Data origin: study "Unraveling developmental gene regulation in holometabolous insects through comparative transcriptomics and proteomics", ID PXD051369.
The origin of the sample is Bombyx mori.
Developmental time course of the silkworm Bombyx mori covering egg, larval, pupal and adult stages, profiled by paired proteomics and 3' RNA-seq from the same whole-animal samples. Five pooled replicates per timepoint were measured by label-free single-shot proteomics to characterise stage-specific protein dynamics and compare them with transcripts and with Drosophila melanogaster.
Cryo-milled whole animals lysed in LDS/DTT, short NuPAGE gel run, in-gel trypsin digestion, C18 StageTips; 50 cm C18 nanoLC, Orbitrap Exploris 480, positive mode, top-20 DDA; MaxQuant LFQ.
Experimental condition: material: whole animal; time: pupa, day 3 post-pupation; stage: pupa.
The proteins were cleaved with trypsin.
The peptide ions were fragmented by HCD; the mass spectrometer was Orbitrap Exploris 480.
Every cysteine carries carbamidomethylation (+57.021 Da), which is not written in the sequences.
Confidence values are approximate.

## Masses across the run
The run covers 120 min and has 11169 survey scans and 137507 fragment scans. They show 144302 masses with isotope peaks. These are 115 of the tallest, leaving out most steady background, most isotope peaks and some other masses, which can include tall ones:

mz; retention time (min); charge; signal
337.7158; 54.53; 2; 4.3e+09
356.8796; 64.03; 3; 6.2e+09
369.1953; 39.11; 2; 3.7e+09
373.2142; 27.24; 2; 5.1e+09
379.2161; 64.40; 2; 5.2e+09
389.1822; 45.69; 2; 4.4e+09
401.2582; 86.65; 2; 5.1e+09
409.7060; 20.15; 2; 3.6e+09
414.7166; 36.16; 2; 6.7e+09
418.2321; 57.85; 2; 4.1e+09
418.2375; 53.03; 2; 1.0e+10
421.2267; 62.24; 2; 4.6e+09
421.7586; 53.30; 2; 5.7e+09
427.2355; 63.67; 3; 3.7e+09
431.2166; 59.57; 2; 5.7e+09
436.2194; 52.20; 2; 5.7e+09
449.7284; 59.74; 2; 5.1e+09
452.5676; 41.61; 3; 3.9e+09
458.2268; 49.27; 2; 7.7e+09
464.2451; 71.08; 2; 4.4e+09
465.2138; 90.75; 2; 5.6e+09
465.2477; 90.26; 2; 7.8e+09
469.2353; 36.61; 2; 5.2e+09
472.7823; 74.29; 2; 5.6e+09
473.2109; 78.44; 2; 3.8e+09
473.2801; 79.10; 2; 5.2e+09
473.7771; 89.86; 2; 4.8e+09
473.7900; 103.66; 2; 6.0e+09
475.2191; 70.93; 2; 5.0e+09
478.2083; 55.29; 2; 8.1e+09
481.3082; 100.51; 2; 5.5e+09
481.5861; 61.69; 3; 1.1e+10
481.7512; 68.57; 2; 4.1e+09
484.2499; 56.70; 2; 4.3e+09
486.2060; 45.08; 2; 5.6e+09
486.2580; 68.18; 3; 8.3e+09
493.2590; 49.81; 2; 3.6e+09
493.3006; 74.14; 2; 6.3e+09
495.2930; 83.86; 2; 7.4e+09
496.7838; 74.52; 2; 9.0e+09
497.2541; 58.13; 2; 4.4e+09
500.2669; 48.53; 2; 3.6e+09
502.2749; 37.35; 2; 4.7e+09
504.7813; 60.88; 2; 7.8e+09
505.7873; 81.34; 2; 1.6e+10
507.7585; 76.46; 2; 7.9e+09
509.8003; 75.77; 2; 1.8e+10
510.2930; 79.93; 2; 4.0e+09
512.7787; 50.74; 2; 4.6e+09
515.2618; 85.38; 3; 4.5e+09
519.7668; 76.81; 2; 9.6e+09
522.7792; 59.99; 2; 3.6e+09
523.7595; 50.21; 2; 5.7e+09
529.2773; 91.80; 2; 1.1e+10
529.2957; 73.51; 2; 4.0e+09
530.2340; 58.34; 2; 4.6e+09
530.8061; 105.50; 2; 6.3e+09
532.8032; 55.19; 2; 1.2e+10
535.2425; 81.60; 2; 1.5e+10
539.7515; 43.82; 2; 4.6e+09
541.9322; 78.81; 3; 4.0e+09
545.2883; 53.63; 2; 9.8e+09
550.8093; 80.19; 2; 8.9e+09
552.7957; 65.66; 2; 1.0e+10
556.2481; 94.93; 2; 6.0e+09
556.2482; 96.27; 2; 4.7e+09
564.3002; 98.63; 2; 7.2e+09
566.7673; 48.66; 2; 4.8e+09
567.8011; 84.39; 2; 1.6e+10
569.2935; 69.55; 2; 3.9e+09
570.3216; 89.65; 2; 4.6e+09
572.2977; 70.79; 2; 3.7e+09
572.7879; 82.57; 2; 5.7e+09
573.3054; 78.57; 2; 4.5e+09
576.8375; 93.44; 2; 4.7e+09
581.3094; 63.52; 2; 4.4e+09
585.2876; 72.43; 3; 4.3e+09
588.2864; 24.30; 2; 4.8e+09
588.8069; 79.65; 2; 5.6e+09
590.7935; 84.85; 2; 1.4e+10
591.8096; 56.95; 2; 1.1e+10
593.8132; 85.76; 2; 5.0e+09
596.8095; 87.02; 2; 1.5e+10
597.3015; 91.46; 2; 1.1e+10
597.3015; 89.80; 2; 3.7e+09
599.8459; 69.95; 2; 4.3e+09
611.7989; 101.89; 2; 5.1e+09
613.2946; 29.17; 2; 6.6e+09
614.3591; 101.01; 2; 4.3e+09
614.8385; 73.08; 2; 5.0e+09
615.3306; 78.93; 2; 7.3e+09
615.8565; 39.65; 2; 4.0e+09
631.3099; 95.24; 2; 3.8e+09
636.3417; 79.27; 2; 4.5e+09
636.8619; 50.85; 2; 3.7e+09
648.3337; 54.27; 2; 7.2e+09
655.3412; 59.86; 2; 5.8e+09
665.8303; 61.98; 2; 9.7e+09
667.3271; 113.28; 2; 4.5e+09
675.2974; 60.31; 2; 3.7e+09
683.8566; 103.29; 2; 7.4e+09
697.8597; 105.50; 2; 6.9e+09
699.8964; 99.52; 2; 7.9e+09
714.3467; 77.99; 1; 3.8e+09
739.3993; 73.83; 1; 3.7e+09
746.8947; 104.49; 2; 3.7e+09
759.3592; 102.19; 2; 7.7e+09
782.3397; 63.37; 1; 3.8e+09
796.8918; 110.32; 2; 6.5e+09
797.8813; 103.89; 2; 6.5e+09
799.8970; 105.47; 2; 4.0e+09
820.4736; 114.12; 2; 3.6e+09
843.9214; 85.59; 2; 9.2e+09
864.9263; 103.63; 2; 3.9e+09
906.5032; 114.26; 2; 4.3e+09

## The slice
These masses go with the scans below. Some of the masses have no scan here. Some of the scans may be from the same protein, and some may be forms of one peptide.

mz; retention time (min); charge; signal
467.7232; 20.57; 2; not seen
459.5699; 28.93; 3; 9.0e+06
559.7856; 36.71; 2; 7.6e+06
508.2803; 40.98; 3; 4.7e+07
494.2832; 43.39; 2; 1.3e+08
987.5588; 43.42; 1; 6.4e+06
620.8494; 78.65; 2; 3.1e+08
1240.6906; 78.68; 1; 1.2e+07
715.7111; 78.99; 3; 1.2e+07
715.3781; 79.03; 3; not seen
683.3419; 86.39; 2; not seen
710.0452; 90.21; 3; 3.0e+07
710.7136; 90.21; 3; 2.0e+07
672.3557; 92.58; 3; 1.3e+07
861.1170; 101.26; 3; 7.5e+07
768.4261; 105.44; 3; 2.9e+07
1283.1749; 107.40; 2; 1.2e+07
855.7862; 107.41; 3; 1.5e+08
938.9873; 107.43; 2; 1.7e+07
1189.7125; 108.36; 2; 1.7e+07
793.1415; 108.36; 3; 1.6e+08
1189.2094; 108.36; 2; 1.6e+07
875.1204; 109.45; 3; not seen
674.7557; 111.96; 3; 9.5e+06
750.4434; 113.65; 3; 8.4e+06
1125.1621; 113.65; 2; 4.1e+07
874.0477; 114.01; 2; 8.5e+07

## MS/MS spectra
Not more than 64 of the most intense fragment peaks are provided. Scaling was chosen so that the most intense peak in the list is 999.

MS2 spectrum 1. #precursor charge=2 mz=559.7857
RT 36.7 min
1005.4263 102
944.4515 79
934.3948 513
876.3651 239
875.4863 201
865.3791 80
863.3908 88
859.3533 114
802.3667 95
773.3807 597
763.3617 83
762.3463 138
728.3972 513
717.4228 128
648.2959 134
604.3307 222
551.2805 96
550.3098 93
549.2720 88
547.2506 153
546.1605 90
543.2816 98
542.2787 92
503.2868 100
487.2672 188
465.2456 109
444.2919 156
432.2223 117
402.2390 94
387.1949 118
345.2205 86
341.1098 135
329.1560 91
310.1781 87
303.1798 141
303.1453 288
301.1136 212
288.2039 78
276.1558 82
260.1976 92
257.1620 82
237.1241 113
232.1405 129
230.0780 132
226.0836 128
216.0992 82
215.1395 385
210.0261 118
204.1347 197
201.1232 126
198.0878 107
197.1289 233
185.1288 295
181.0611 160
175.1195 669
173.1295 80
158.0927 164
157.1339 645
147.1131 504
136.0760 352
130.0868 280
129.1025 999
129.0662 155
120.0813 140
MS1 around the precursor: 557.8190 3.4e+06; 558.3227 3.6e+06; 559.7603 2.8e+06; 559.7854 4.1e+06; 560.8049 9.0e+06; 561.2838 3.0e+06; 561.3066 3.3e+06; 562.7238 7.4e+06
Matches:
* (ac)-NSGTITTGPTK [85%]
From: ALY (733049, Q1HE02)
Peak identities:
147.1131: y1
402.2390: y4
503.2868: y5
604.3307: y6
717.4228: y7
875.4863: y9
301.1136: b3
129.1025: y1-H2O
130.0868: y1-NH3
226.0836: b2-H2O
129.0662: a1
216.0992: a2
551.2805: prec-NH3++

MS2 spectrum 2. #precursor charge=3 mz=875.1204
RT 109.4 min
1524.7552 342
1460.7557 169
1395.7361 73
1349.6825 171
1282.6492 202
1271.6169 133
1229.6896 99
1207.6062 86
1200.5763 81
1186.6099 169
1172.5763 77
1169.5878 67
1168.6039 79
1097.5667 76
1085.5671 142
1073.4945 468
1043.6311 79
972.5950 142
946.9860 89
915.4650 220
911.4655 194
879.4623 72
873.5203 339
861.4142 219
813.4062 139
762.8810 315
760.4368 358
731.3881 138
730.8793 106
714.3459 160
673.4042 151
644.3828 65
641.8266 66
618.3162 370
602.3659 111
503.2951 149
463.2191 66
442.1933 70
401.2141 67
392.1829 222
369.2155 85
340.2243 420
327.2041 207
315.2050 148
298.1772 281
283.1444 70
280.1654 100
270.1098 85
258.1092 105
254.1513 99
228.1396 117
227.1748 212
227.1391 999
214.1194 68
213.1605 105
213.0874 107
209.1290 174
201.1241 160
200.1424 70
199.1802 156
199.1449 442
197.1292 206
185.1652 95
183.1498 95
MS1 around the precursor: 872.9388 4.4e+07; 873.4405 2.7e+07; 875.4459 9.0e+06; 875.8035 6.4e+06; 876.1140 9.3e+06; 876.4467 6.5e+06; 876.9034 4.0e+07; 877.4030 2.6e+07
Matches:
* (ac)-LALYDIAPVTPGVAADLSHM(ox)NTPAK [85%]
From: Malate dehydrogenase (A0A8R2AS55)
Peak identities:
315.2050: y3
1200.5763: y11
1271.6169: y12
714.3459: y14++
1524.7552: y15
762.8810: y15++
813.4062: y16++
911.4655: y18++
946.9860: y19++
227.1391: b2
340.2243: b3
503.2951: b4
618.3162: b5
200.1424: y2-H2O
201.1241: y2-NH3
298.1772: y3-NH3
1207.6062: y12-CH4SO
1460.7557: y15-CH4SO
730.8793: y15-CH4SO++
879.4623: y18-CH4SO++
209.1290: b2-H2O
199.1449: a2
197.1292: PV internal
254.1513: PGV internal
258.1092: AAD internal
369.2155: APVT internal
392.1829: LYD internal
463.2191: ALYD internal

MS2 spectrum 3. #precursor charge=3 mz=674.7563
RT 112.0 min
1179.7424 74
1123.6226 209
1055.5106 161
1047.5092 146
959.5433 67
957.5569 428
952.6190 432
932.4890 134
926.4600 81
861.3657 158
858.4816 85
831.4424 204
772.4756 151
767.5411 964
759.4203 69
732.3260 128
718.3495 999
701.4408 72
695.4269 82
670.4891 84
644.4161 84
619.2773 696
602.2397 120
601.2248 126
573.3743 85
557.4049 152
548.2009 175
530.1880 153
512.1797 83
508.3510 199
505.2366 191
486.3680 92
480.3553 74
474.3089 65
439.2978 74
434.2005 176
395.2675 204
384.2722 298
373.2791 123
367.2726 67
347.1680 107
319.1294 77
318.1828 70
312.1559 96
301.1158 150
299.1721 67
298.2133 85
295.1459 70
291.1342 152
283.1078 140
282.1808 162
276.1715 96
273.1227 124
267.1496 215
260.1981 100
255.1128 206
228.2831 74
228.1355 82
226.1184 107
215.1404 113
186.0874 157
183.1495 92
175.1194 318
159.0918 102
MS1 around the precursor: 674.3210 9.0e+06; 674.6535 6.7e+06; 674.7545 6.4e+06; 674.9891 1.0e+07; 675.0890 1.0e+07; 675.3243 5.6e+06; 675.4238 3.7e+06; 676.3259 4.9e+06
Matches:
* FKVVVAGAAGGIGQPLALLLK [99%]
From: Malate dehydrogenase (A0A8R2AS55)
Peak identities:
260.1981: y2
373.2791: y3
486.3680: y4
557.4049: y5
670.4891: y6
767.5411: y7
384.2722: y7++
952.6190: y9
1179.7424: y12
276.1715: b2
474.3089: b4
573.3743: b5
644.4161: b6
701.4408: b7
772.4756: b8
957.5569: b11
186.0874: AGG internal
228.1355: VAG internal
282.1808: PLA internal
298.2133: VVV internal
299.1721: IGQ internal
395.2675: PLAL internal
508.3510: PLALL internal

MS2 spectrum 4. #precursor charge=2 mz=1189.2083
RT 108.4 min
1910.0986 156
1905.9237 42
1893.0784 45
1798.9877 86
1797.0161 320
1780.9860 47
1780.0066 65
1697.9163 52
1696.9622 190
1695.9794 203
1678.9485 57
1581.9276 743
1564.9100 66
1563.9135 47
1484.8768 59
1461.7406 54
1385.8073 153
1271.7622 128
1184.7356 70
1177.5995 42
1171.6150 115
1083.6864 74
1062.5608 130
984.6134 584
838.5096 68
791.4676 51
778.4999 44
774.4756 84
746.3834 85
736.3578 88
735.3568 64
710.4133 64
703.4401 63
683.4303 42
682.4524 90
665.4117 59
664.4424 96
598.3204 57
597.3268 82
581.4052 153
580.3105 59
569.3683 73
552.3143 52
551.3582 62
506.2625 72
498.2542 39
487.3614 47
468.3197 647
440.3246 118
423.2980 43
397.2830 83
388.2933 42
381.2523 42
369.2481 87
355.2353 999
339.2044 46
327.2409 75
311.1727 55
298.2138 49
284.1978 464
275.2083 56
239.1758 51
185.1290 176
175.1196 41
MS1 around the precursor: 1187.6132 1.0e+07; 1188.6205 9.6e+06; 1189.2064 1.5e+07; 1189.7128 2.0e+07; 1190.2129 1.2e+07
Matches:
* AIVAIITNPVNSTVPIASEVLKK [99%]
From: Malate dehydrogenase (A0A8R2AS55)
Peak identities:
275.2083: y2
388.2933: y3
487.3614: y4
703.4401: y6
774.4756: y7
984.6134: y9
1083.6864: y10
1184.7356: y11
1271.7622: y12
1385.8073: y13
1484.8768: y14
1581.9276: y15
791.4676: y15++
1695.9794: y16
1797.0161: y17
1910.0986: y18
185.1290: b2
284.1978: b3
355.2353: b4
468.3197: b5
581.4052: b6
682.4524: b7
1563.9135: y15-H2O
1564.9100: y15-NH3
1678.9485: y16-NH3
1780.0066: y17-NH3
1893.0784: y18-NH3
664.4424: b7-H2O
327.2409: a4
440.3246: a5
298.2138: AII internal
311.1727: NPV internal
381.2523: VPIA internal
397.2830: IVAI internal
498.2542: PIASE internal
597.3268: PIASEV internal
598.3204: PVNSTV internal

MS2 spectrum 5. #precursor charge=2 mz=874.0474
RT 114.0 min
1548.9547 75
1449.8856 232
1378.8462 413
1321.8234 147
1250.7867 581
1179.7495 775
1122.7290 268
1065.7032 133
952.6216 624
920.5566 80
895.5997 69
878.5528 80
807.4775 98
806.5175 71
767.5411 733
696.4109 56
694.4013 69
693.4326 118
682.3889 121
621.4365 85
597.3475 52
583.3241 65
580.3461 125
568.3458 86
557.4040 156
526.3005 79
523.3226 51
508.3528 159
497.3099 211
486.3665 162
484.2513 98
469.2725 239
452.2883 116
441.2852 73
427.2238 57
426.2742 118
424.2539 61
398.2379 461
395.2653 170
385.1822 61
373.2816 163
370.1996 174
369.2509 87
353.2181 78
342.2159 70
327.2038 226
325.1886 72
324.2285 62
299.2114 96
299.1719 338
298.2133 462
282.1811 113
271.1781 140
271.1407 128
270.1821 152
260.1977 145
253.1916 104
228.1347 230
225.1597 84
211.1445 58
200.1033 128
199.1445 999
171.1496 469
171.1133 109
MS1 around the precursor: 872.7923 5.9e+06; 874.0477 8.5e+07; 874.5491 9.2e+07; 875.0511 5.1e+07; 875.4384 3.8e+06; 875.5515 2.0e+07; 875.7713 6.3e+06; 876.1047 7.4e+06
Relative to scan 3, the neutral mass is about 275.17 Da lighter. Recurring here: scan 3's y2, y3, y4, y5, y7, y9 and y12. Shifted by that mass: that scan's b4 to 199.1445 (b2 here), b5 to 298.2133 (b3 here), b6 to 369.2509 (b4 here), b7 to 426.2742 (b5 here), b8 to 497.3099 (b6 here).
Matches:
* VVVAGAAGGIGQPLALLLK [99%]
From: Malate dehydrogenase (A0A8R2AS55)
Peak identities:
260.1977: y2
373.2816: y3
486.3665: y4
557.4040: y5
767.5411: y7
895.5997: y8
952.6216: y9
1065.7032: y10
1122.7290: y11
1179.7495: y12
1250.7867: y13
1321.8234: y14
1378.8462: y15
1449.8856: y16
1548.9547: y17
199.1445: b2
298.2133: b3
369.2509: b4
426.2742: b5
497.3099: b6
568.3458: b7
682.3889: b9
171.1496: a2
171.1133: VA internal
200.1033: AGA internal
211.1445: PL internal
228.1347: VAG internal
270.1821: VVA internal
271.1407: AGAA internal
282.1811: PLA internal
299.1719: IGQ internal
327.2038: VVAG internal
395.2653: PLAL internal
508.3528: PLALL internal
621.4365: PLALLL internal

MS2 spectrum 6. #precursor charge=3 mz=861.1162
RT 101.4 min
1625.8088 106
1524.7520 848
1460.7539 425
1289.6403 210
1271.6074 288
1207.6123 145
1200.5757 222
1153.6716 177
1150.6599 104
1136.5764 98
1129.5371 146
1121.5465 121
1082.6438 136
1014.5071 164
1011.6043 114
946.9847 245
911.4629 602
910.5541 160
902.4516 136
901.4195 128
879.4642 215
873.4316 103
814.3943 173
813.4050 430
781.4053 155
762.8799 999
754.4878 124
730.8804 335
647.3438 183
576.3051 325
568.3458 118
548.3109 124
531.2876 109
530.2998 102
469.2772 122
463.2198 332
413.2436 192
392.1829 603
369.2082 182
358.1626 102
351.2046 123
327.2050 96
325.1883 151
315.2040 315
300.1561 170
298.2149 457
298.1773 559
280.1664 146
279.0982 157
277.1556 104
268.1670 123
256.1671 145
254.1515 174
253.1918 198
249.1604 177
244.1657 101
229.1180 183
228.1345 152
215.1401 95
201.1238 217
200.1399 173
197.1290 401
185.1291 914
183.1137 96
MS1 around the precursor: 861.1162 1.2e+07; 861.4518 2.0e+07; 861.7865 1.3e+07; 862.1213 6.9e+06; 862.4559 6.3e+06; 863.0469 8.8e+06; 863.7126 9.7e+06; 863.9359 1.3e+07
Compared with scan 2, the neutral mass is about 42.01 Da lighter. Shared peaks include that scan's y3, y11, y12, y15, y15++, y16++, y18++ and y19++. Shifted by that mass: scan 2's b2 to 185.1291, b3 to 298.2149, b5 to 576.3051.
Matches:
* LALYDIAPVTPGVAADLSHM(ox)NTPAK [99%]
From: Malate dehydrogenase (A0A8R2AS55)
Peak identities:
315.2040: y3
530.2998: y5
814.3943: y7
901.4195: y8
1014.5071: y9
1129.5371: y10
1200.5757: y11
1271.6074: y12
1524.7520: y15
762.8799: y15++
1625.8088: y16
813.4050: y16++
911.4629: y18++
946.9847: y19++
185.1291: b2
298.2149: b3
576.3051: b5
200.1399: y2-H2O
201.1238: y2-NH3
298.1773: y3-NH3
1136.5764: y11-CH4SO
1207.6123: y12-CH4SO
1460.7539: y15-CH4SO
730.8804: y15-CH4SO++
781.4053: y16-CH4SO++
879.4642: y18-CH4SO++
902.4516: y18-H2O++
548.3109: a5
197.1290: PV internal
228.1345: GVA internal
229.1180: DI internal
249.1604: LY-CO internal
254.1515: PGV internal
268.1670: APV internal
277.1556: LY internal
279.0982: YD internal
300.1561: DIA internal
325.1883: PGVA internal
392.1829: LYD internal
463.2198: ALYD internal
Apparently also in the isolation window: AALAAAVAATGVPALVQAR (2+, m/z 861.01): b3 256.1671, b4 327.2050, b6 469.2772, b7 568.3458, y9 910.5541, y10 1011.6043, y12 1153.6716

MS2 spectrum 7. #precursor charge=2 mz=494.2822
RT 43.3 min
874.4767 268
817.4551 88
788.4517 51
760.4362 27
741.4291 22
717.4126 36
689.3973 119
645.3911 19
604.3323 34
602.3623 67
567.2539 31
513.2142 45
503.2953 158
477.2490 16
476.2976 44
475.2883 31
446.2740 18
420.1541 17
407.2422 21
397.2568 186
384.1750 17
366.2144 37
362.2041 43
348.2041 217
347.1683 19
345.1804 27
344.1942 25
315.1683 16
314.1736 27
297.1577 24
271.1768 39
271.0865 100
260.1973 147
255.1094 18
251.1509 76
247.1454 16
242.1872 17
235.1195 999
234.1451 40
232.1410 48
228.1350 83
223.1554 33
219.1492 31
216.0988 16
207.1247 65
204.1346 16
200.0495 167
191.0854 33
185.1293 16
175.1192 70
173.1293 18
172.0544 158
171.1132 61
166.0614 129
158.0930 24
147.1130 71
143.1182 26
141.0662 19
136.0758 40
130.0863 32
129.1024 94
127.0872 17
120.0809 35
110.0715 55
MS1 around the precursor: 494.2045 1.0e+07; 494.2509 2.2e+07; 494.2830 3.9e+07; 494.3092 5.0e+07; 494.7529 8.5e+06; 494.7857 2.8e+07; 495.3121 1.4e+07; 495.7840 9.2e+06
Matches:
* IGGASVGGTIR [99%]
From: ALY (733049, Q1HE02)
Peak identities:
175.1192: y1
446.2740: y4
503.2953: y5
602.3623: y6
689.3973: y7
760.4362: y8
817.4551: y9
874.4767: y10
171.1132: b2
228.1350: b3
158.0930: y1-NH3
271.1768: y2-NH3
143.1182: a2
216.0988: GAS internal
315.1683: GASV internal

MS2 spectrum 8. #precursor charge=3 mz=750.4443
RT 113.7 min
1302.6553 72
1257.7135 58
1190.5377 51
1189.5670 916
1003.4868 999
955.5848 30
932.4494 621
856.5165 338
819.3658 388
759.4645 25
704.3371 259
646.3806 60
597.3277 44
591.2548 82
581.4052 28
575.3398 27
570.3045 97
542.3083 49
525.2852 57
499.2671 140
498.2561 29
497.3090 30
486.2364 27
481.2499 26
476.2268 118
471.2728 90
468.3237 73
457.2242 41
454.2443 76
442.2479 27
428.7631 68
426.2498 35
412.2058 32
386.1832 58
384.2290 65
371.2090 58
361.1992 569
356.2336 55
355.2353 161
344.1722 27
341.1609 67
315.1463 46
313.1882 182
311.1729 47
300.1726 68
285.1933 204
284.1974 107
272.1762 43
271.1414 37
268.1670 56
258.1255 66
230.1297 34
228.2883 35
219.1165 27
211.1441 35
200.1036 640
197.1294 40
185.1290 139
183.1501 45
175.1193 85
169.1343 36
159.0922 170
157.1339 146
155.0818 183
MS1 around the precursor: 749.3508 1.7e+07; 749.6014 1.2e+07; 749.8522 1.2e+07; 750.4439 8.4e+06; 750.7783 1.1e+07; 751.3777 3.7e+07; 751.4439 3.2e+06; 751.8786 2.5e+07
Compared with scan 4, this peptide measures about 128.09 Da lighter. Recurring here: scan 4's b2, b3, b4, b5 and b6. Shifted by that mass: that scan's y6 to 575.3398 (y5 here), y7 to 646.3806 (y6 here), y9 to 856.5165 (y8 here), y10 to 955.5848 (y9 here), y13 to 1257.7135 (y12 here).
Matches:
* AIVAIITNPVNSTVPIASEVLK [99%]
From: Malate dehydrogenase (A0A8R2AS55)
Peak identities:
575.3398: y5
646.3806: y6
759.4645: y7
856.5165: y8
428.7631: y8++
955.5848: y9
1257.7135: y12
185.1290: b2
284.1974: b3
355.2353: b4
468.3237: b5
581.4052: b6
157.1339: a2

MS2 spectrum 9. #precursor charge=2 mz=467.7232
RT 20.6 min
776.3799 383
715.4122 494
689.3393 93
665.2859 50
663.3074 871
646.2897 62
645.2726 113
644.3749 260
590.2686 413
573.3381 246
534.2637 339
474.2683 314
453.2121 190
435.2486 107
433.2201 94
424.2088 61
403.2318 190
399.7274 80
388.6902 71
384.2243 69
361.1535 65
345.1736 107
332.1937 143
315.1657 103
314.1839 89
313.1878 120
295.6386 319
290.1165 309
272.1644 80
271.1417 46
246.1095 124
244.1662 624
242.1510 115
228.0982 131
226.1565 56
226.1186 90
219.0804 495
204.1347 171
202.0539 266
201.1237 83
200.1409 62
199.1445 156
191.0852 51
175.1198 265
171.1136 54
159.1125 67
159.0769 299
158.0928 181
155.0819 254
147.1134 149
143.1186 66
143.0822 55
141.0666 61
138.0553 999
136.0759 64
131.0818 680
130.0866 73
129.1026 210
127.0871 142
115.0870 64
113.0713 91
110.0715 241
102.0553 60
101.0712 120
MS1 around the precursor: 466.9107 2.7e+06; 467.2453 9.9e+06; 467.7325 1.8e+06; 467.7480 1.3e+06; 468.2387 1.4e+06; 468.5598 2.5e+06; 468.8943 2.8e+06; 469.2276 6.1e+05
Matches:
* SASVHYDR [99%]
From: ALY (733049, Q1HE02)
Peak identities:
175.1198: y1
453.2121: y3
590.2686: y4
295.6386: y4++
689.3393: y5
776.3799: y6
388.6902: y6++
424.2088: y7++
159.0769: b2
246.1095: b3
158.0928: y1-NH3
141.0666: b2-H2O
228.0982: b3-H2O
131.0818: a2
110.0715: immonium H
136.0759: immonium Y
Apparently also in the isolation window: AM(ox)AAVAAQGK (2+, m/z 467.25): y1 147.1134, y2 204.1347, b2 219.0804, b3 290.1165, y3 332.1937, b4 361.1535, y4 403.2318, y5 474.2683, y6 573.3381, y7 644.3749, y8 715.4122

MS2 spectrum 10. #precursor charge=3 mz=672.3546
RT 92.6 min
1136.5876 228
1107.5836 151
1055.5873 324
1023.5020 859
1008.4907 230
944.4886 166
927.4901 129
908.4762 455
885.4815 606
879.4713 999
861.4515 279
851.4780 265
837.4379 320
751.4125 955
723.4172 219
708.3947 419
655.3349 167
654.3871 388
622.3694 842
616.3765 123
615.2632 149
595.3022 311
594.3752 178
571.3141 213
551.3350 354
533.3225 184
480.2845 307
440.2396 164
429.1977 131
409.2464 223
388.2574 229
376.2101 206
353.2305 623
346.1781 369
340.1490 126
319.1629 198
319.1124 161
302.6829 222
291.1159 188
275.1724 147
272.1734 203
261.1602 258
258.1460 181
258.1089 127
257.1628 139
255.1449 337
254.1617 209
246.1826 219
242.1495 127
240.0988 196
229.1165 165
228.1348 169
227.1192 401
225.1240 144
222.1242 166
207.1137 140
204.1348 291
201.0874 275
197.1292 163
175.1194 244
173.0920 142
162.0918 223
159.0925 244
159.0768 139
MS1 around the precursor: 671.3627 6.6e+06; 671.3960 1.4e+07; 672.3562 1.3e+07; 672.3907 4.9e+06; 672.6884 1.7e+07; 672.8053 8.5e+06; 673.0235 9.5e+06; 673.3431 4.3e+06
Matches:
* RPVPTAEQLDAELDAYVK [99%]
From: ALY (733049, Q1HE02)
Peak identities:
246.1826: y2
409.2464: y3
480.2845: y4
708.3947: y6
837.4379: y7
908.4762: y8
1023.5020: y9
1136.5876: y10
254.1617: b2
353.2305: b3
551.3350: b5
622.3694: b6
751.4125: b7
376.2101: b7++
879.4713: b8
440.2396: b8++
1107.5836: b10
533.3225: b5-H2O
302.6829: b6-H2O++
594.3752: a6
723.4172: a7
851.4780: a8
173.0920: TA internal
197.1292: PV internal
201.0874: AE internal
240.0988: EQ-H2O internal
242.1495: QL internal
258.1089: EQ internal
429.1977: LDAE internal

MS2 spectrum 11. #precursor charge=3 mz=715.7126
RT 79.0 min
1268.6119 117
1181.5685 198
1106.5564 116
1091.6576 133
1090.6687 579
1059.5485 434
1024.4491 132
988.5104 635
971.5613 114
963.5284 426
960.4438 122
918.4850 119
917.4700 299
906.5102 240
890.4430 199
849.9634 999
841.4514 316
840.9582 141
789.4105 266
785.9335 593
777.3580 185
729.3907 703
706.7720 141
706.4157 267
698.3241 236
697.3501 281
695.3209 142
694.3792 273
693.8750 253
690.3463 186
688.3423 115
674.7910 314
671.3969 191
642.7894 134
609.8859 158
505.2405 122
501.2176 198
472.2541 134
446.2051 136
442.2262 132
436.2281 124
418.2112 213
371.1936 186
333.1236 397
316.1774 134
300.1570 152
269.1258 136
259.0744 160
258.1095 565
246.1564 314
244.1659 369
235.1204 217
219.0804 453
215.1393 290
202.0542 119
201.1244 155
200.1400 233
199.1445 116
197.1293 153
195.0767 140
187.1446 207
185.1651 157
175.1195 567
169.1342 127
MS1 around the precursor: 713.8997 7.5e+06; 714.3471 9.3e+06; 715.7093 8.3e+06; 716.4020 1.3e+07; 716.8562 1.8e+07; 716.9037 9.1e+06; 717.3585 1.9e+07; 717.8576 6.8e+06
Matches:
* AM(ox)NIQLATSEINTLRPEAR selected as M+1 [99%]
From: ALY (733049, Q1HE02)
Peak identities:
175.1195: y1
246.1564: y2
472.2541: y4
693.8750: y12++
729.3907: y13++
785.9335: y14++
849.9634: y15++
906.5102: y16++
963.5284: y17++
219.0804: b2
333.1236: b3
446.2051: b4
840.9582: y15-H2O++
841.4514: y15-NH3++
269.1258: b3-CH4SO
418.2112: a4
694.3792: y12++ isotope

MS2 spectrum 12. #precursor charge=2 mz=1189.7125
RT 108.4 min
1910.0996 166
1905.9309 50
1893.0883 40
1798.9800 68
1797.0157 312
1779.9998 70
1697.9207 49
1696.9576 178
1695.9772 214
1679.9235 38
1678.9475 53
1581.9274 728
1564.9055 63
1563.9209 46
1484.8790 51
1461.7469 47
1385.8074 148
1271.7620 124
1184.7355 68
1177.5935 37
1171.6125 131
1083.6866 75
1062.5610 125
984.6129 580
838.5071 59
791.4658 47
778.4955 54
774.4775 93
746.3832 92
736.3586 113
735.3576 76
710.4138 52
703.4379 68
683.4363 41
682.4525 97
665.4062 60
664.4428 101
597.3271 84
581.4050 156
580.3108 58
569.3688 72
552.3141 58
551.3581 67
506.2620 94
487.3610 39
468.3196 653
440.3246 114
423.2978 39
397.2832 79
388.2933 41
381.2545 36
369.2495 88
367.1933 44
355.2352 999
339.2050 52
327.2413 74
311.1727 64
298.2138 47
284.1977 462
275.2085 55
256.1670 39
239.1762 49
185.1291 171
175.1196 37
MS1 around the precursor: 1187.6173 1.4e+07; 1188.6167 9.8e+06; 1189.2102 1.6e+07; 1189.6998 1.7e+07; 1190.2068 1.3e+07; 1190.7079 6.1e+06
Matches:
* AIVAIITNPVNSTVPIASEVLKK selected as M+1 [99%]
From: Malate dehydrogenase (A0A8R2AS55)
Peak identities:
275.2085: y2
388.2933: y3
487.3610: y4
703.4379: y6
774.4775: y7
984.6129: y9
1083.6866: y10
1184.7355: y11
1271.7620: y12
1385.8074: y13
1484.8790: y14
1581.9274: y15
791.4658: y15++
1695.9772: y16
1797.0157: y17
1910.0996: y18
185.1291: b2
284.1977: b3
355.2352: b4
468.3196: b5
581.4050: b6
682.4525: b7
1563.9209: y15-H2O
1564.9055: y15-NH3
1678.9475: y16-NH3
1779.9998: y17-NH3
1893.0883: y18-NH3
664.4428: b7-H2O
327.2413: a4
440.3246: a5
298.2138: AII internal
311.1727: NPV internal
397.2832: IVAI internal
597.3271: PIASEV internal

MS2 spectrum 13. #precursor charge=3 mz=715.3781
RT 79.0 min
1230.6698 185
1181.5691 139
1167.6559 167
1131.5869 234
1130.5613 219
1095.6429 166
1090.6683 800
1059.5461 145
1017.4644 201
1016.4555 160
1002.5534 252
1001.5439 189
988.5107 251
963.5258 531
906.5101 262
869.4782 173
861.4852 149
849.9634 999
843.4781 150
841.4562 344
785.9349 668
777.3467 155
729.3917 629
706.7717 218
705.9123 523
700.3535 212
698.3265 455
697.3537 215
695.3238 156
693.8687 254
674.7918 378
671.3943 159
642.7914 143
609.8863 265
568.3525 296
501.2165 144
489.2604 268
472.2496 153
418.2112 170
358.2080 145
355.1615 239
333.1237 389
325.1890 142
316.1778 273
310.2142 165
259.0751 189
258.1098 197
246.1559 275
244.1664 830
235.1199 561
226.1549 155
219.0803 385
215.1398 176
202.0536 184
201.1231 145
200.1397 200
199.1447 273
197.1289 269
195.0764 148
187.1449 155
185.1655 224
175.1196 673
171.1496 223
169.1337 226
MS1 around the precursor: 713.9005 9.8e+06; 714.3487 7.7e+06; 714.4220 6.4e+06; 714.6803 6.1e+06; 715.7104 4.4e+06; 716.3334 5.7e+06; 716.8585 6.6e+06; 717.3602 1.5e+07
Matches:
* AM(ox)NIQLATSEINTLRPEAR [99%]
From: ALY (733049, Q1HE02)
Peak identities:
175.1196: y1
246.1559: y2
472.2496: y4
693.8687: y12++
729.3917: y13++
785.9349: y14++
849.9634: y15++
906.5101: y16++
963.5258: y17++
219.0803: b2
333.1237: b3
841.4562: y15-NH3++

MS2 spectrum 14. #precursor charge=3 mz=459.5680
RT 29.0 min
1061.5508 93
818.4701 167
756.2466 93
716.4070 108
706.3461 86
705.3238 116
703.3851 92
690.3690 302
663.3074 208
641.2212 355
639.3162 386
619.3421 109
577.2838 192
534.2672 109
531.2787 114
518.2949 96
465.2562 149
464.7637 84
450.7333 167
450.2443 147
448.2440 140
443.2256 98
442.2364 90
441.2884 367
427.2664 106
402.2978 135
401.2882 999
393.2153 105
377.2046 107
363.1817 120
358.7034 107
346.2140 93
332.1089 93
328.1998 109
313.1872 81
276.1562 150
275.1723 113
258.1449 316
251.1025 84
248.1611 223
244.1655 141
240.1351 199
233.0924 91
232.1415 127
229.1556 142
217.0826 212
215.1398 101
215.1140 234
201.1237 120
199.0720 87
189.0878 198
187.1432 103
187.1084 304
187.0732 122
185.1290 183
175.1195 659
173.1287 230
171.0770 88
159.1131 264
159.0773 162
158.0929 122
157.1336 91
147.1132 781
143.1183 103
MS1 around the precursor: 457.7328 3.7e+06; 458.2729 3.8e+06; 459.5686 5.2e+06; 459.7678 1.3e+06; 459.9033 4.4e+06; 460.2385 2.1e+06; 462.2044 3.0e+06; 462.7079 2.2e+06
Matches:
* VSEDQKLEATEK [99%]
From: DnaJ-10 (100302622, H6VTQ0)
Peak identities:
147.1132: y1
276.1562: y2
377.2046: y3
448.2440: y4
577.2838: y5
690.3690: y6
818.4701: y7
1061.5508: y9
531.2787: y9++
639.3162: y11++
187.1084: b2
258.1449: y2-H2O
464.7637: y8-H2O++
465.2562: y8-NH3++
159.1131: a2
332.1089: SED internal

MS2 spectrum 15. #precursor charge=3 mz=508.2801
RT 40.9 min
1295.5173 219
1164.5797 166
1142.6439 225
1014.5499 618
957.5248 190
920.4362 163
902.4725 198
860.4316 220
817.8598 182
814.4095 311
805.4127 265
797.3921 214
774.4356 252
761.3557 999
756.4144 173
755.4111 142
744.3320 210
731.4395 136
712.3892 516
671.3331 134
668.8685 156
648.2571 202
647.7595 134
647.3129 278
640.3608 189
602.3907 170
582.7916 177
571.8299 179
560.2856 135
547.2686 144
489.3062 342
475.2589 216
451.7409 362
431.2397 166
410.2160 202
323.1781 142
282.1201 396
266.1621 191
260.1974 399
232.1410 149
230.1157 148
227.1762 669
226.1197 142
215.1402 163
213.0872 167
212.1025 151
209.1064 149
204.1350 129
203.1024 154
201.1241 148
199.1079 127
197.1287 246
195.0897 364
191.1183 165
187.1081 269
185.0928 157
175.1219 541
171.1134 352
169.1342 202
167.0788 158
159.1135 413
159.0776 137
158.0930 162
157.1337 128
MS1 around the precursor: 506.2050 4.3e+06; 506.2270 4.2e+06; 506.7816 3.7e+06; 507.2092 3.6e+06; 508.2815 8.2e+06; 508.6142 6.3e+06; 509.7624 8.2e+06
Matches:
* VSGHKGPEELSAAIK [99%]
From: Malate dehydrogenase (A0A8R2AS55)
Peak identities:
260.1974: y2
489.3062: y5
602.3907: y6
731.4395: y7
957.5248: y9
1014.5499: y10
1142.6439: y11
571.8299: y11++
640.3608: y12++
668.8685: y13++
712.3892: y14++
475.2589: y14+++
187.1081: b2
226.1197: b3-H2O
323.1781: b7-H2O++
159.1135: a2
212.1025: SAA-H2O internal
230.1157: SAA internal
282.1201: SGH internal
410.2160: SGHK internal

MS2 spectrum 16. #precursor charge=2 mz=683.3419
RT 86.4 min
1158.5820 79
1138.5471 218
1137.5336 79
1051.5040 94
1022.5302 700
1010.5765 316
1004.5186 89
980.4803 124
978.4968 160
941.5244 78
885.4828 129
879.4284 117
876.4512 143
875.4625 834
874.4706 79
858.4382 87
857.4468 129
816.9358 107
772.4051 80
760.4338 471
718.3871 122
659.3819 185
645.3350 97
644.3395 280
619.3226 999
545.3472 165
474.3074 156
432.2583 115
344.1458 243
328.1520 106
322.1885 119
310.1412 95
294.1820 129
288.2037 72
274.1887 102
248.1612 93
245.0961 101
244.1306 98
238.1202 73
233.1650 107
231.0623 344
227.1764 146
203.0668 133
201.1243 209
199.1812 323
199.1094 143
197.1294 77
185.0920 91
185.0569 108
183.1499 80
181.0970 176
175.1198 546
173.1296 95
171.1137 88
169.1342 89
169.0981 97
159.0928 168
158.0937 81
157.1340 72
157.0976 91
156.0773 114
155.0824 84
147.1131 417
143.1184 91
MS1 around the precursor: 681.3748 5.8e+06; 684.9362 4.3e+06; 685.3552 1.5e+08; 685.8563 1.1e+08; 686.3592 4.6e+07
Matches:
* DDLFN(deam)TNASIVR [90%]
From: Malate dehydrogenase (A0A8R2AS55)
Peak identities:
175.1198: y1
274.1887: y2
474.3074: y4
545.3472: y5
659.3819: y6
760.4338: y7
875.4625: y8
1022.5302: y9
231.0623: b2
344.1458: b3
158.0937: y1-NH3
857.4468: y8-H2O
858.4382: y8-NH3
1004.5186: y9-H2O
203.0668: a2

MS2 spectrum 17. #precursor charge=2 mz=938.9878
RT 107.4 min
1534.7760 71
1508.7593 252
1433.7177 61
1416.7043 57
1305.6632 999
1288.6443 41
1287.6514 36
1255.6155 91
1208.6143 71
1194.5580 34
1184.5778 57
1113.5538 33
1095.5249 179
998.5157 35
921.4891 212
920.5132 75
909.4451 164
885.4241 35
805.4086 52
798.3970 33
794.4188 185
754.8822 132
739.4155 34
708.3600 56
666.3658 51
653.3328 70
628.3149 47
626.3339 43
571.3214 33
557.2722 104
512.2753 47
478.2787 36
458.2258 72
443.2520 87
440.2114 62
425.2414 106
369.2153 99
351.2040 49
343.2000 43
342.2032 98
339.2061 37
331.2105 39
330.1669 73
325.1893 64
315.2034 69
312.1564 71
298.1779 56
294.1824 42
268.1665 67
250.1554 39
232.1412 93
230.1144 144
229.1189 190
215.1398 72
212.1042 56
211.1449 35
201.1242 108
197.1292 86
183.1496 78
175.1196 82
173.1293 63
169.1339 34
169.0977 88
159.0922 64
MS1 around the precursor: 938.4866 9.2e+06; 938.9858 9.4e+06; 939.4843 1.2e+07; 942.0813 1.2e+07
Matches:
* APVTPGVAADLSHMNTPAK [99%]
From: Malate dehydrogenase (A0A8R2AS55)
Peak identities:
315.2034: y3
798.3970: y7
885.4241: y8
998.5157: y9
557.2722: y10++
1184.5778: y11
1255.6155: y12
628.3149: y12++
1508.7593: y15
754.8822: y15++
805.4086: y16++
169.0977: b2
268.1665: b3
369.2153: b4
201.1242: y2-NH3
298.1779: y3-NH3
1095.5249: y10-H2O
250.1554: b3-H2O
351.2040: b4-H2O
325.1893: PGVA internal
Apparently also in the isolation window: IDITQPLWDQSTFVGR (2+, m/z 938.48): y1 175.1196, b2 229.1189, y2 232.1412, y3 331.2105, b3 342.2032, b4 443.2520, y4 478.2787, y7 794.4188, y8 909.4451, y10 1208.6143, y11 1305.6632, y12 1433.7177, y13 1534.7760

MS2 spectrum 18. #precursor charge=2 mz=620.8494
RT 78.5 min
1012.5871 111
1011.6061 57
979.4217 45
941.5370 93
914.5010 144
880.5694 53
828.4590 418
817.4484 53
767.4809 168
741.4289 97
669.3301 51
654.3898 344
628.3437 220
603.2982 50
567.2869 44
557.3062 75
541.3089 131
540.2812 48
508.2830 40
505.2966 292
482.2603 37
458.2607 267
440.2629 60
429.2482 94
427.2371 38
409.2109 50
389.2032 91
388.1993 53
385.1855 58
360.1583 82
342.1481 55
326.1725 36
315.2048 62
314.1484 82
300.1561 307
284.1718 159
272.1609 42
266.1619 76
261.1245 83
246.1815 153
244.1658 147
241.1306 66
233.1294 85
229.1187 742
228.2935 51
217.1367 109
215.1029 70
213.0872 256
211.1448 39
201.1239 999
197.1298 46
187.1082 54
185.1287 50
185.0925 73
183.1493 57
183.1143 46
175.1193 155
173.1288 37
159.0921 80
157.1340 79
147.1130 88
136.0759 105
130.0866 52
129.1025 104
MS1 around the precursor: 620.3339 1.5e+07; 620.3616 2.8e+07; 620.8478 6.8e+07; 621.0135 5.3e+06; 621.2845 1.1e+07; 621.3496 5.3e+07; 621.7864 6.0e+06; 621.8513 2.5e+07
Matches:
* DIALSIAQNAPK [99%]
From: Malate dehydrogenase (A0A8R2AS55)
Peak identities:
147.1130: y1
244.1658: y2
315.2048: y3
429.2482: y4
557.3062: y5
628.3437: y6
741.4289: y7
828.4590: y8
941.5370: y9
1012.5871: y10
229.1187: b2
300.1561: b3
129.1025: y1-H2O
130.0866: y1-NH3
540.2812: y5-NH3
482.2603: b5-H2O
201.1239: a2
272.1609: a3
157.1340: IA-CO internal
185.1287: IA internal
314.1484: AQN internal
385.1855: AQNA internal
Apparently also in the isolation window: EVMILITGVHK (2+, m/z 620.36): y2 284.1718, b3 360.1583, y4 440.2629, y5 541.3089, y7 767.4809, y8 880.5694, y9 1011.6061

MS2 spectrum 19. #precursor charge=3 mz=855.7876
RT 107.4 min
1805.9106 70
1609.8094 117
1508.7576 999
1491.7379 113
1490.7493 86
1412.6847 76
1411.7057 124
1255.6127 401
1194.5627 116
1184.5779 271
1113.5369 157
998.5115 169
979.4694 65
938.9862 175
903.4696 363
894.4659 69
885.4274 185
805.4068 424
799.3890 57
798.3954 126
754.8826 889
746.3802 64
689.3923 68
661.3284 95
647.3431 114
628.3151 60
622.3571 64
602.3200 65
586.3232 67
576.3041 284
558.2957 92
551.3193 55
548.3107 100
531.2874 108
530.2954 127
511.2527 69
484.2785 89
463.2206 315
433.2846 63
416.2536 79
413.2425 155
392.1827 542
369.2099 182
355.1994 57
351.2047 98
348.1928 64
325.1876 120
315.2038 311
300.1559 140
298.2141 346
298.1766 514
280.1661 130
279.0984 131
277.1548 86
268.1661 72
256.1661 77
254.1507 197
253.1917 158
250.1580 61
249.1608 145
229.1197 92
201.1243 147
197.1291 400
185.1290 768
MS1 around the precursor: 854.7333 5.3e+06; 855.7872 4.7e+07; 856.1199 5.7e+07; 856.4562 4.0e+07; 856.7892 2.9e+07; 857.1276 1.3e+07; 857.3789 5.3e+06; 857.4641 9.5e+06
Compared with scan 6, this peptide measures about 15.99 Da lighter. The peaks in common include scan 6's b2, b3, b5, y3 and y5. Moved by the same mass: that scan's y7 to 798.3954, y8 to 885.4274, y9 to 998.5115, y10 to 1113.5369, y11 to 1184.5779.
Matches:
* LALYDIAPVTPGVAADLSHMNTPAK [99%]
From: Malate dehydrogenase (A0A8R2AS55)
Peak identities:
315.2038: y3
416.2536: y4
530.2954: y5
798.3954: y7
885.4274: y8
998.5115: y9
1113.5369: y10
1184.5779: y11
1255.6127: y12
628.3151: y12++
1411.7057: y14
1508.7576: y15
754.8826: y15++
1609.8094: y16
805.4068: y16++
903.4696: y18++
938.9862: y19++
185.1290: b2
298.2141: b3
576.3041: b5
689.3923: b6
201.1243: y2-NH3
298.1766: y3-NH3
1490.7493: y15-H2O
1491.7379: y15-NH3
894.4659: y18-H2O++
558.2957: b5-H2O
548.3107: a5
197.1291: PV internal
229.1197: DI internal
249.1608: LY-CO internal
254.1507: PGV internal
268.1661: APV internal
277.1548: LY internal
279.0984: YD internal
300.1559: DIA internal
325.1876: PGVA internal
348.1928: ALY internal
355.1994: VTPG internal
392.1827: LYD internal
463.2206: ALYD internal
511.2527: PGVAAD internal
551.3193: PVTPGV internal

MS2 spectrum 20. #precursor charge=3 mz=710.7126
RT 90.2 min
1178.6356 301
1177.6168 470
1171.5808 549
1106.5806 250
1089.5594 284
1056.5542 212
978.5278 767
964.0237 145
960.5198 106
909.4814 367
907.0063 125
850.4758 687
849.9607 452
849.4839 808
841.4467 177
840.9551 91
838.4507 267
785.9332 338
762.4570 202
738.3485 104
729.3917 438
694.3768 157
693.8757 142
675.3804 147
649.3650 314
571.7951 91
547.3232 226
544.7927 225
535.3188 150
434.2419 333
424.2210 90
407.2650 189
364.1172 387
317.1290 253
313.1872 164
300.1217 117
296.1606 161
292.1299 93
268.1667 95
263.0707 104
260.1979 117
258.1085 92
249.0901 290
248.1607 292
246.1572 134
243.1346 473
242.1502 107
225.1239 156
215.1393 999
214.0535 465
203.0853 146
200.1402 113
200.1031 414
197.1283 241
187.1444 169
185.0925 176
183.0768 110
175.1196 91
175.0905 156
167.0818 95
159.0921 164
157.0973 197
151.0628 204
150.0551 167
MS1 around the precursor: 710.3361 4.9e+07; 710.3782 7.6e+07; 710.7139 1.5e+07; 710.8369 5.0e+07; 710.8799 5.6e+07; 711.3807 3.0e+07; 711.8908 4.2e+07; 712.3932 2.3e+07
Matches:
* AMNIQLATSEINTLRPEAR selected as M+2 [95%]
From: ALY (733049, Q1HE02)
Peak identities:
175.1196: y1
246.1572: y2
693.8757: y12++
729.3917: y13++
785.9332: y14++
849.9607: y15++
203.0853: b2
317.1290: b3
840.9551: y15-H2O++
841.4467: y15-NH3++
175.0905: a2
694.3768: y12++ isotope

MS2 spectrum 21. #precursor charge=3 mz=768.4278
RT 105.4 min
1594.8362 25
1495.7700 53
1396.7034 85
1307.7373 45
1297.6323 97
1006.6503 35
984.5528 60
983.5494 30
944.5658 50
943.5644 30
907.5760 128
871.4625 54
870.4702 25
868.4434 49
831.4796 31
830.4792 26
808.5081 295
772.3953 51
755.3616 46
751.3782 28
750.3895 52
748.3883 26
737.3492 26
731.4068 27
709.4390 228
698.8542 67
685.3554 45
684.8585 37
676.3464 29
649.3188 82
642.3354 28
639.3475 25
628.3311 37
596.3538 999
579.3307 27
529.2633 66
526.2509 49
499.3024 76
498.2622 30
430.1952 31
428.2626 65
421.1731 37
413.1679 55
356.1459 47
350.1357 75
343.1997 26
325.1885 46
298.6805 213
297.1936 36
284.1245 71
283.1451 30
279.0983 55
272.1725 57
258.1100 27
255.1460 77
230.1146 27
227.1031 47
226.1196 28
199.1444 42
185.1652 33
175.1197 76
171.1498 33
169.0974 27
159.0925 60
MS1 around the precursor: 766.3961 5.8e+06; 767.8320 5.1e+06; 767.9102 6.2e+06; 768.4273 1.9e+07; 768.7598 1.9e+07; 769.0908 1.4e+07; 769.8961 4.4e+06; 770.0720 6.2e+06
Matches:
* GPEELSAAIKDADVVVIPAGVPR [99%]
From: Malate dehydrogenase (A0A8R2AS55)
Peak identities:
175.1197: y1
272.1725: y2
428.2626: y4
499.3024: y5
596.3538: y6
298.6805: y6++
709.4390: y7
808.5081: y8
907.5760: y9
1006.6503: y10
1307.7373: y13
284.1245: b3
413.1679: b4
526.2509: b5
755.3616: b8
868.4434: b9
1297.6323: b13
649.3188: b13++
1396.7034: b14
698.8542: b14++
1495.7700: b15
748.3883: b15++
1594.8362: b16
255.1460: y2-NH3
579.3307: y6-NH3
737.3492: b8-H2O
169.0974: PA internal
171.1498: VV-CO internal
199.1444: VV internal
226.1196: PAG internal
227.1031: PE internal
230.1146: SAA internal
325.1885: PAGV internal
343.1997: LSAA internal
356.1459: PEE internal
430.1952: KDAD internal

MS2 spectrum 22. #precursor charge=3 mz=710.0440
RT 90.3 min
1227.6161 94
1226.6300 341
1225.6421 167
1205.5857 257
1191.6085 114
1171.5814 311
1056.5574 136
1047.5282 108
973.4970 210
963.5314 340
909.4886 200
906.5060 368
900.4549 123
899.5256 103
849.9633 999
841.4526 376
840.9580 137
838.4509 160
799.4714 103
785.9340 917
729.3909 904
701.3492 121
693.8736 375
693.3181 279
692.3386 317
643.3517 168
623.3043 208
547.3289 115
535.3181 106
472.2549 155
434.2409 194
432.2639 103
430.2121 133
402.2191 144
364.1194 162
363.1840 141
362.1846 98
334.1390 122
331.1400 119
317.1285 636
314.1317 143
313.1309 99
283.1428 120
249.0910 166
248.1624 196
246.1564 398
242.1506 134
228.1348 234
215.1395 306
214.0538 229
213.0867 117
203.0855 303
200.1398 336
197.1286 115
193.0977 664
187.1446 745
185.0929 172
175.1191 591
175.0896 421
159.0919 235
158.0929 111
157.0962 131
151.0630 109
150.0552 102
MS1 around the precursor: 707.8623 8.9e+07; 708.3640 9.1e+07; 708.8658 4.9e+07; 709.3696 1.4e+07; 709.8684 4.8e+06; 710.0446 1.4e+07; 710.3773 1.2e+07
Relative to scan 13, the neutral mass is about 16.00 Da lighter. Recurring here: scan 13's y2, y4, y12++, y13++, y14++, y15++, y16++ and y17++. Shifted by that mass: scan 13's b3 to 317.1285.
Matches:
* AMNIQLATSEINTLRPEAR [99%]
From: ALY (733049, Q1HE02)
Peak identities:
175.1191: y1
246.1564: y2
472.2549: y4
535.3181: y9++
643.3517: y11++
693.8736: y12++
729.3909: y13++
785.9340: y14++
849.9633: y15++
906.5060: y16++
963.5314: y17++
203.0855: b2
317.1285: b3
430.2121: b4
158.0929: y1-NH3
840.9580: y15-H2O++
841.4526: y15-NH3++
175.0896: a2
402.2191: a4
187.1446: TL-CO internal
197.1286: TL-H2O internal
200.1398: NI-CO internal
215.1395: TL internal
228.1348: NI internal
242.1506: IQ internal

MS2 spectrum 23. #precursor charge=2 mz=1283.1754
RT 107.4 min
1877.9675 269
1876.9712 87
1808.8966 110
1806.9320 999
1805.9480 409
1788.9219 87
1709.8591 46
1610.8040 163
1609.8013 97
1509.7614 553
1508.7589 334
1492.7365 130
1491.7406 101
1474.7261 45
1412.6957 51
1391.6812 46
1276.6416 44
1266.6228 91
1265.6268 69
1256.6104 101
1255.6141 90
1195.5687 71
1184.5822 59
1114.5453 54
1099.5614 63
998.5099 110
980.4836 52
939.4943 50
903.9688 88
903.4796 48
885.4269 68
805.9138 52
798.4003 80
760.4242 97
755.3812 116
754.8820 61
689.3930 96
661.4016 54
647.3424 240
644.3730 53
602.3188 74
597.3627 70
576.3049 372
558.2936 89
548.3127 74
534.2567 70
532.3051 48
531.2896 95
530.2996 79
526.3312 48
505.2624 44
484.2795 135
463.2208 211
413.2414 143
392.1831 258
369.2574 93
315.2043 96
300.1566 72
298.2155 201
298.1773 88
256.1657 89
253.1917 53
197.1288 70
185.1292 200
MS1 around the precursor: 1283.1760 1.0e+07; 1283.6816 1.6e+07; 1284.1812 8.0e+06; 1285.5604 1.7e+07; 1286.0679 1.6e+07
Same neutral mass as scan 19, at another charge and at about the same time. Shared peaks include scan 19's y8, y9, y11, y12, y15, y15++, y16 and y18++.
Matches:
* LALYDIAPVTPGVAADLSHMNTPAK [99%]
From: Malate dehydrogenase (A0A8R2AS55)
Peak identities:
315.2043: y3
530.2996: y5
798.4003: y7
885.4269: y8
998.5099: y9
1184.5822: y11
1255.6141: y12
1508.7589: y15
754.8820: y15++
1609.8013: y16
1805.9480: y18
903.4796: y18++
1876.9712: y19
185.1292: b2
298.2155: b3
576.3049: b5
689.3930: b6
760.4242: b7
298.1773: y3-NH3
980.4836: y9-H2O
1491.7406: y15-NH3
1788.9219: y18-NH3
558.2936: b5-H2O
548.3127: a5
300.1566: DIA internal
392.1831: LYD internal
463.2208: ALYD internal
1256.6104: y12 isotope
1492.7365: y15-NH3 isotope
1509.7614: y15 isotope
1610.8040: y16 isotope

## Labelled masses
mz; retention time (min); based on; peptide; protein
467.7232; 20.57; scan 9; SASVHYDR; ALY (Q1HE02)
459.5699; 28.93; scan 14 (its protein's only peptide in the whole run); VSEDQKLEATEK; DnaJ-10 (H6VTQ0) (rests on one peptide)
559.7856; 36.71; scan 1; (ac)-NSGTITTGPTK; ALY (Q1HE02)
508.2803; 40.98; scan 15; VSGHKGPEELSAAIK; Malate dehydrogenase (A0A8R2AS55)
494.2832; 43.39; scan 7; IGGASVGGTIR; ALY (Q1HE02)
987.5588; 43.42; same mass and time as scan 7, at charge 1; IGGASVGGTIR; ALY (Q1HE02)
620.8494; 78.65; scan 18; DIALSIAQNAPK; Malate dehydrogenase (A0A8R2AS55)
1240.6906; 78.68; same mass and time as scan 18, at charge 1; DIALSIAQNAPK; Malate dehydrogenase (A0A8R2AS55)
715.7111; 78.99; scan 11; AM(ox)NIQLATSEINTLRPEAR selected as M+1; ALY (Q1HE02)
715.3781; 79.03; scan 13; AM(ox)NIQLATSEINTLRPEAR; ALY (Q1HE02)
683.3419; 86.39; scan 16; DDLFN(deam)TNASIVR; Malate dehydrogenase (A0A8R2AS55)
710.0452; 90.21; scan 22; AMNIQLATSEINTLRPEAR; ALY (Q1HE02)
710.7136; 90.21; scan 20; AMNIQLATSEINTLRPEAR selected as M+2; ALY (Q1HE02)
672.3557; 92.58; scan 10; RPVPTAEQLDAELDAYVK; ALY (Q1HE02)
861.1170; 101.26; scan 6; LALYDIAPVTPGVAADLSHM(ox)NTPAK; Malate dehydrogenase (A0A8R2AS55)
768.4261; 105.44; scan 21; GPEELSAAIKDADVVVIPAGVPR; Malate dehydrogenase (A0A8R2AS55)
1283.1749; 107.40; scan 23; LALYDIAPVTPGVAADLSHMNTPAK; Malate dehydrogenase (A0A8R2AS55)
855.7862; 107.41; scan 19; LALYDIAPVTPGVAADLSHMNTPAK; Malate dehydrogenase (A0A8R2AS55)
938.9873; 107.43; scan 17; APVTPGVAADLSHMNTPAK; Malate dehydrogenase (A0A8R2AS55)
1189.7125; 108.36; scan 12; AIVAIITNPVNSTVPIASEVLKK selected as M+1; Malate dehydrogenase (A0A8R2AS55)
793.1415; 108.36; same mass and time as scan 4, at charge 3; AIVAIITNPVNSTVPIASEVLKK; Malate dehydrogenase (A0A8R2AS55)
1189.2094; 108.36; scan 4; AIVAIITNPVNSTVPIASEVLKK; Malate dehydrogenase (A0A8R2AS55)
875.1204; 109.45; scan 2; (ac)-LALYDIAPVTPGVAADLSHM(ox)NTPAK; Malate dehydrogenase (A0A8R2AS55)
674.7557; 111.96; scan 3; FKVVVAGAAGGIGQPLALLLK; Malate dehydrogenase (A0A8R2AS55)
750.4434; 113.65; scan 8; AIVAIITNPVNSTVPIASEVLK; Malate dehydrogenase (A0A8R2AS55)
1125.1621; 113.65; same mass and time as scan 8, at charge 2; AIVAIITNPVNSTVPIASEVLK; Malate dehydrogenase (A0A8R2AS55)
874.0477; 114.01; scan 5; VVVAGAAGGIGQPLALLLK; Malate dehydrogenase (A0A8R2AS55)

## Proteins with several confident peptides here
- Scans 1, 7, 9, 10, 11, 13, 20 and 22: 5 peptides of ALY (733049, Q1HE02). These scans cover residues 91-101, 128-135, 169-187, 190-200 and 234-251 of its 254 residues.
- Scans 2, 3, 4, 5, 6, 8, 12, 15, 16, 17, 18, 19, 21 and 23: 10 peptides of Malate dehydrogenase (A0A8R2AS55). These scans cover residues 28-48, 56-108 and 115-161 of its 341 residues.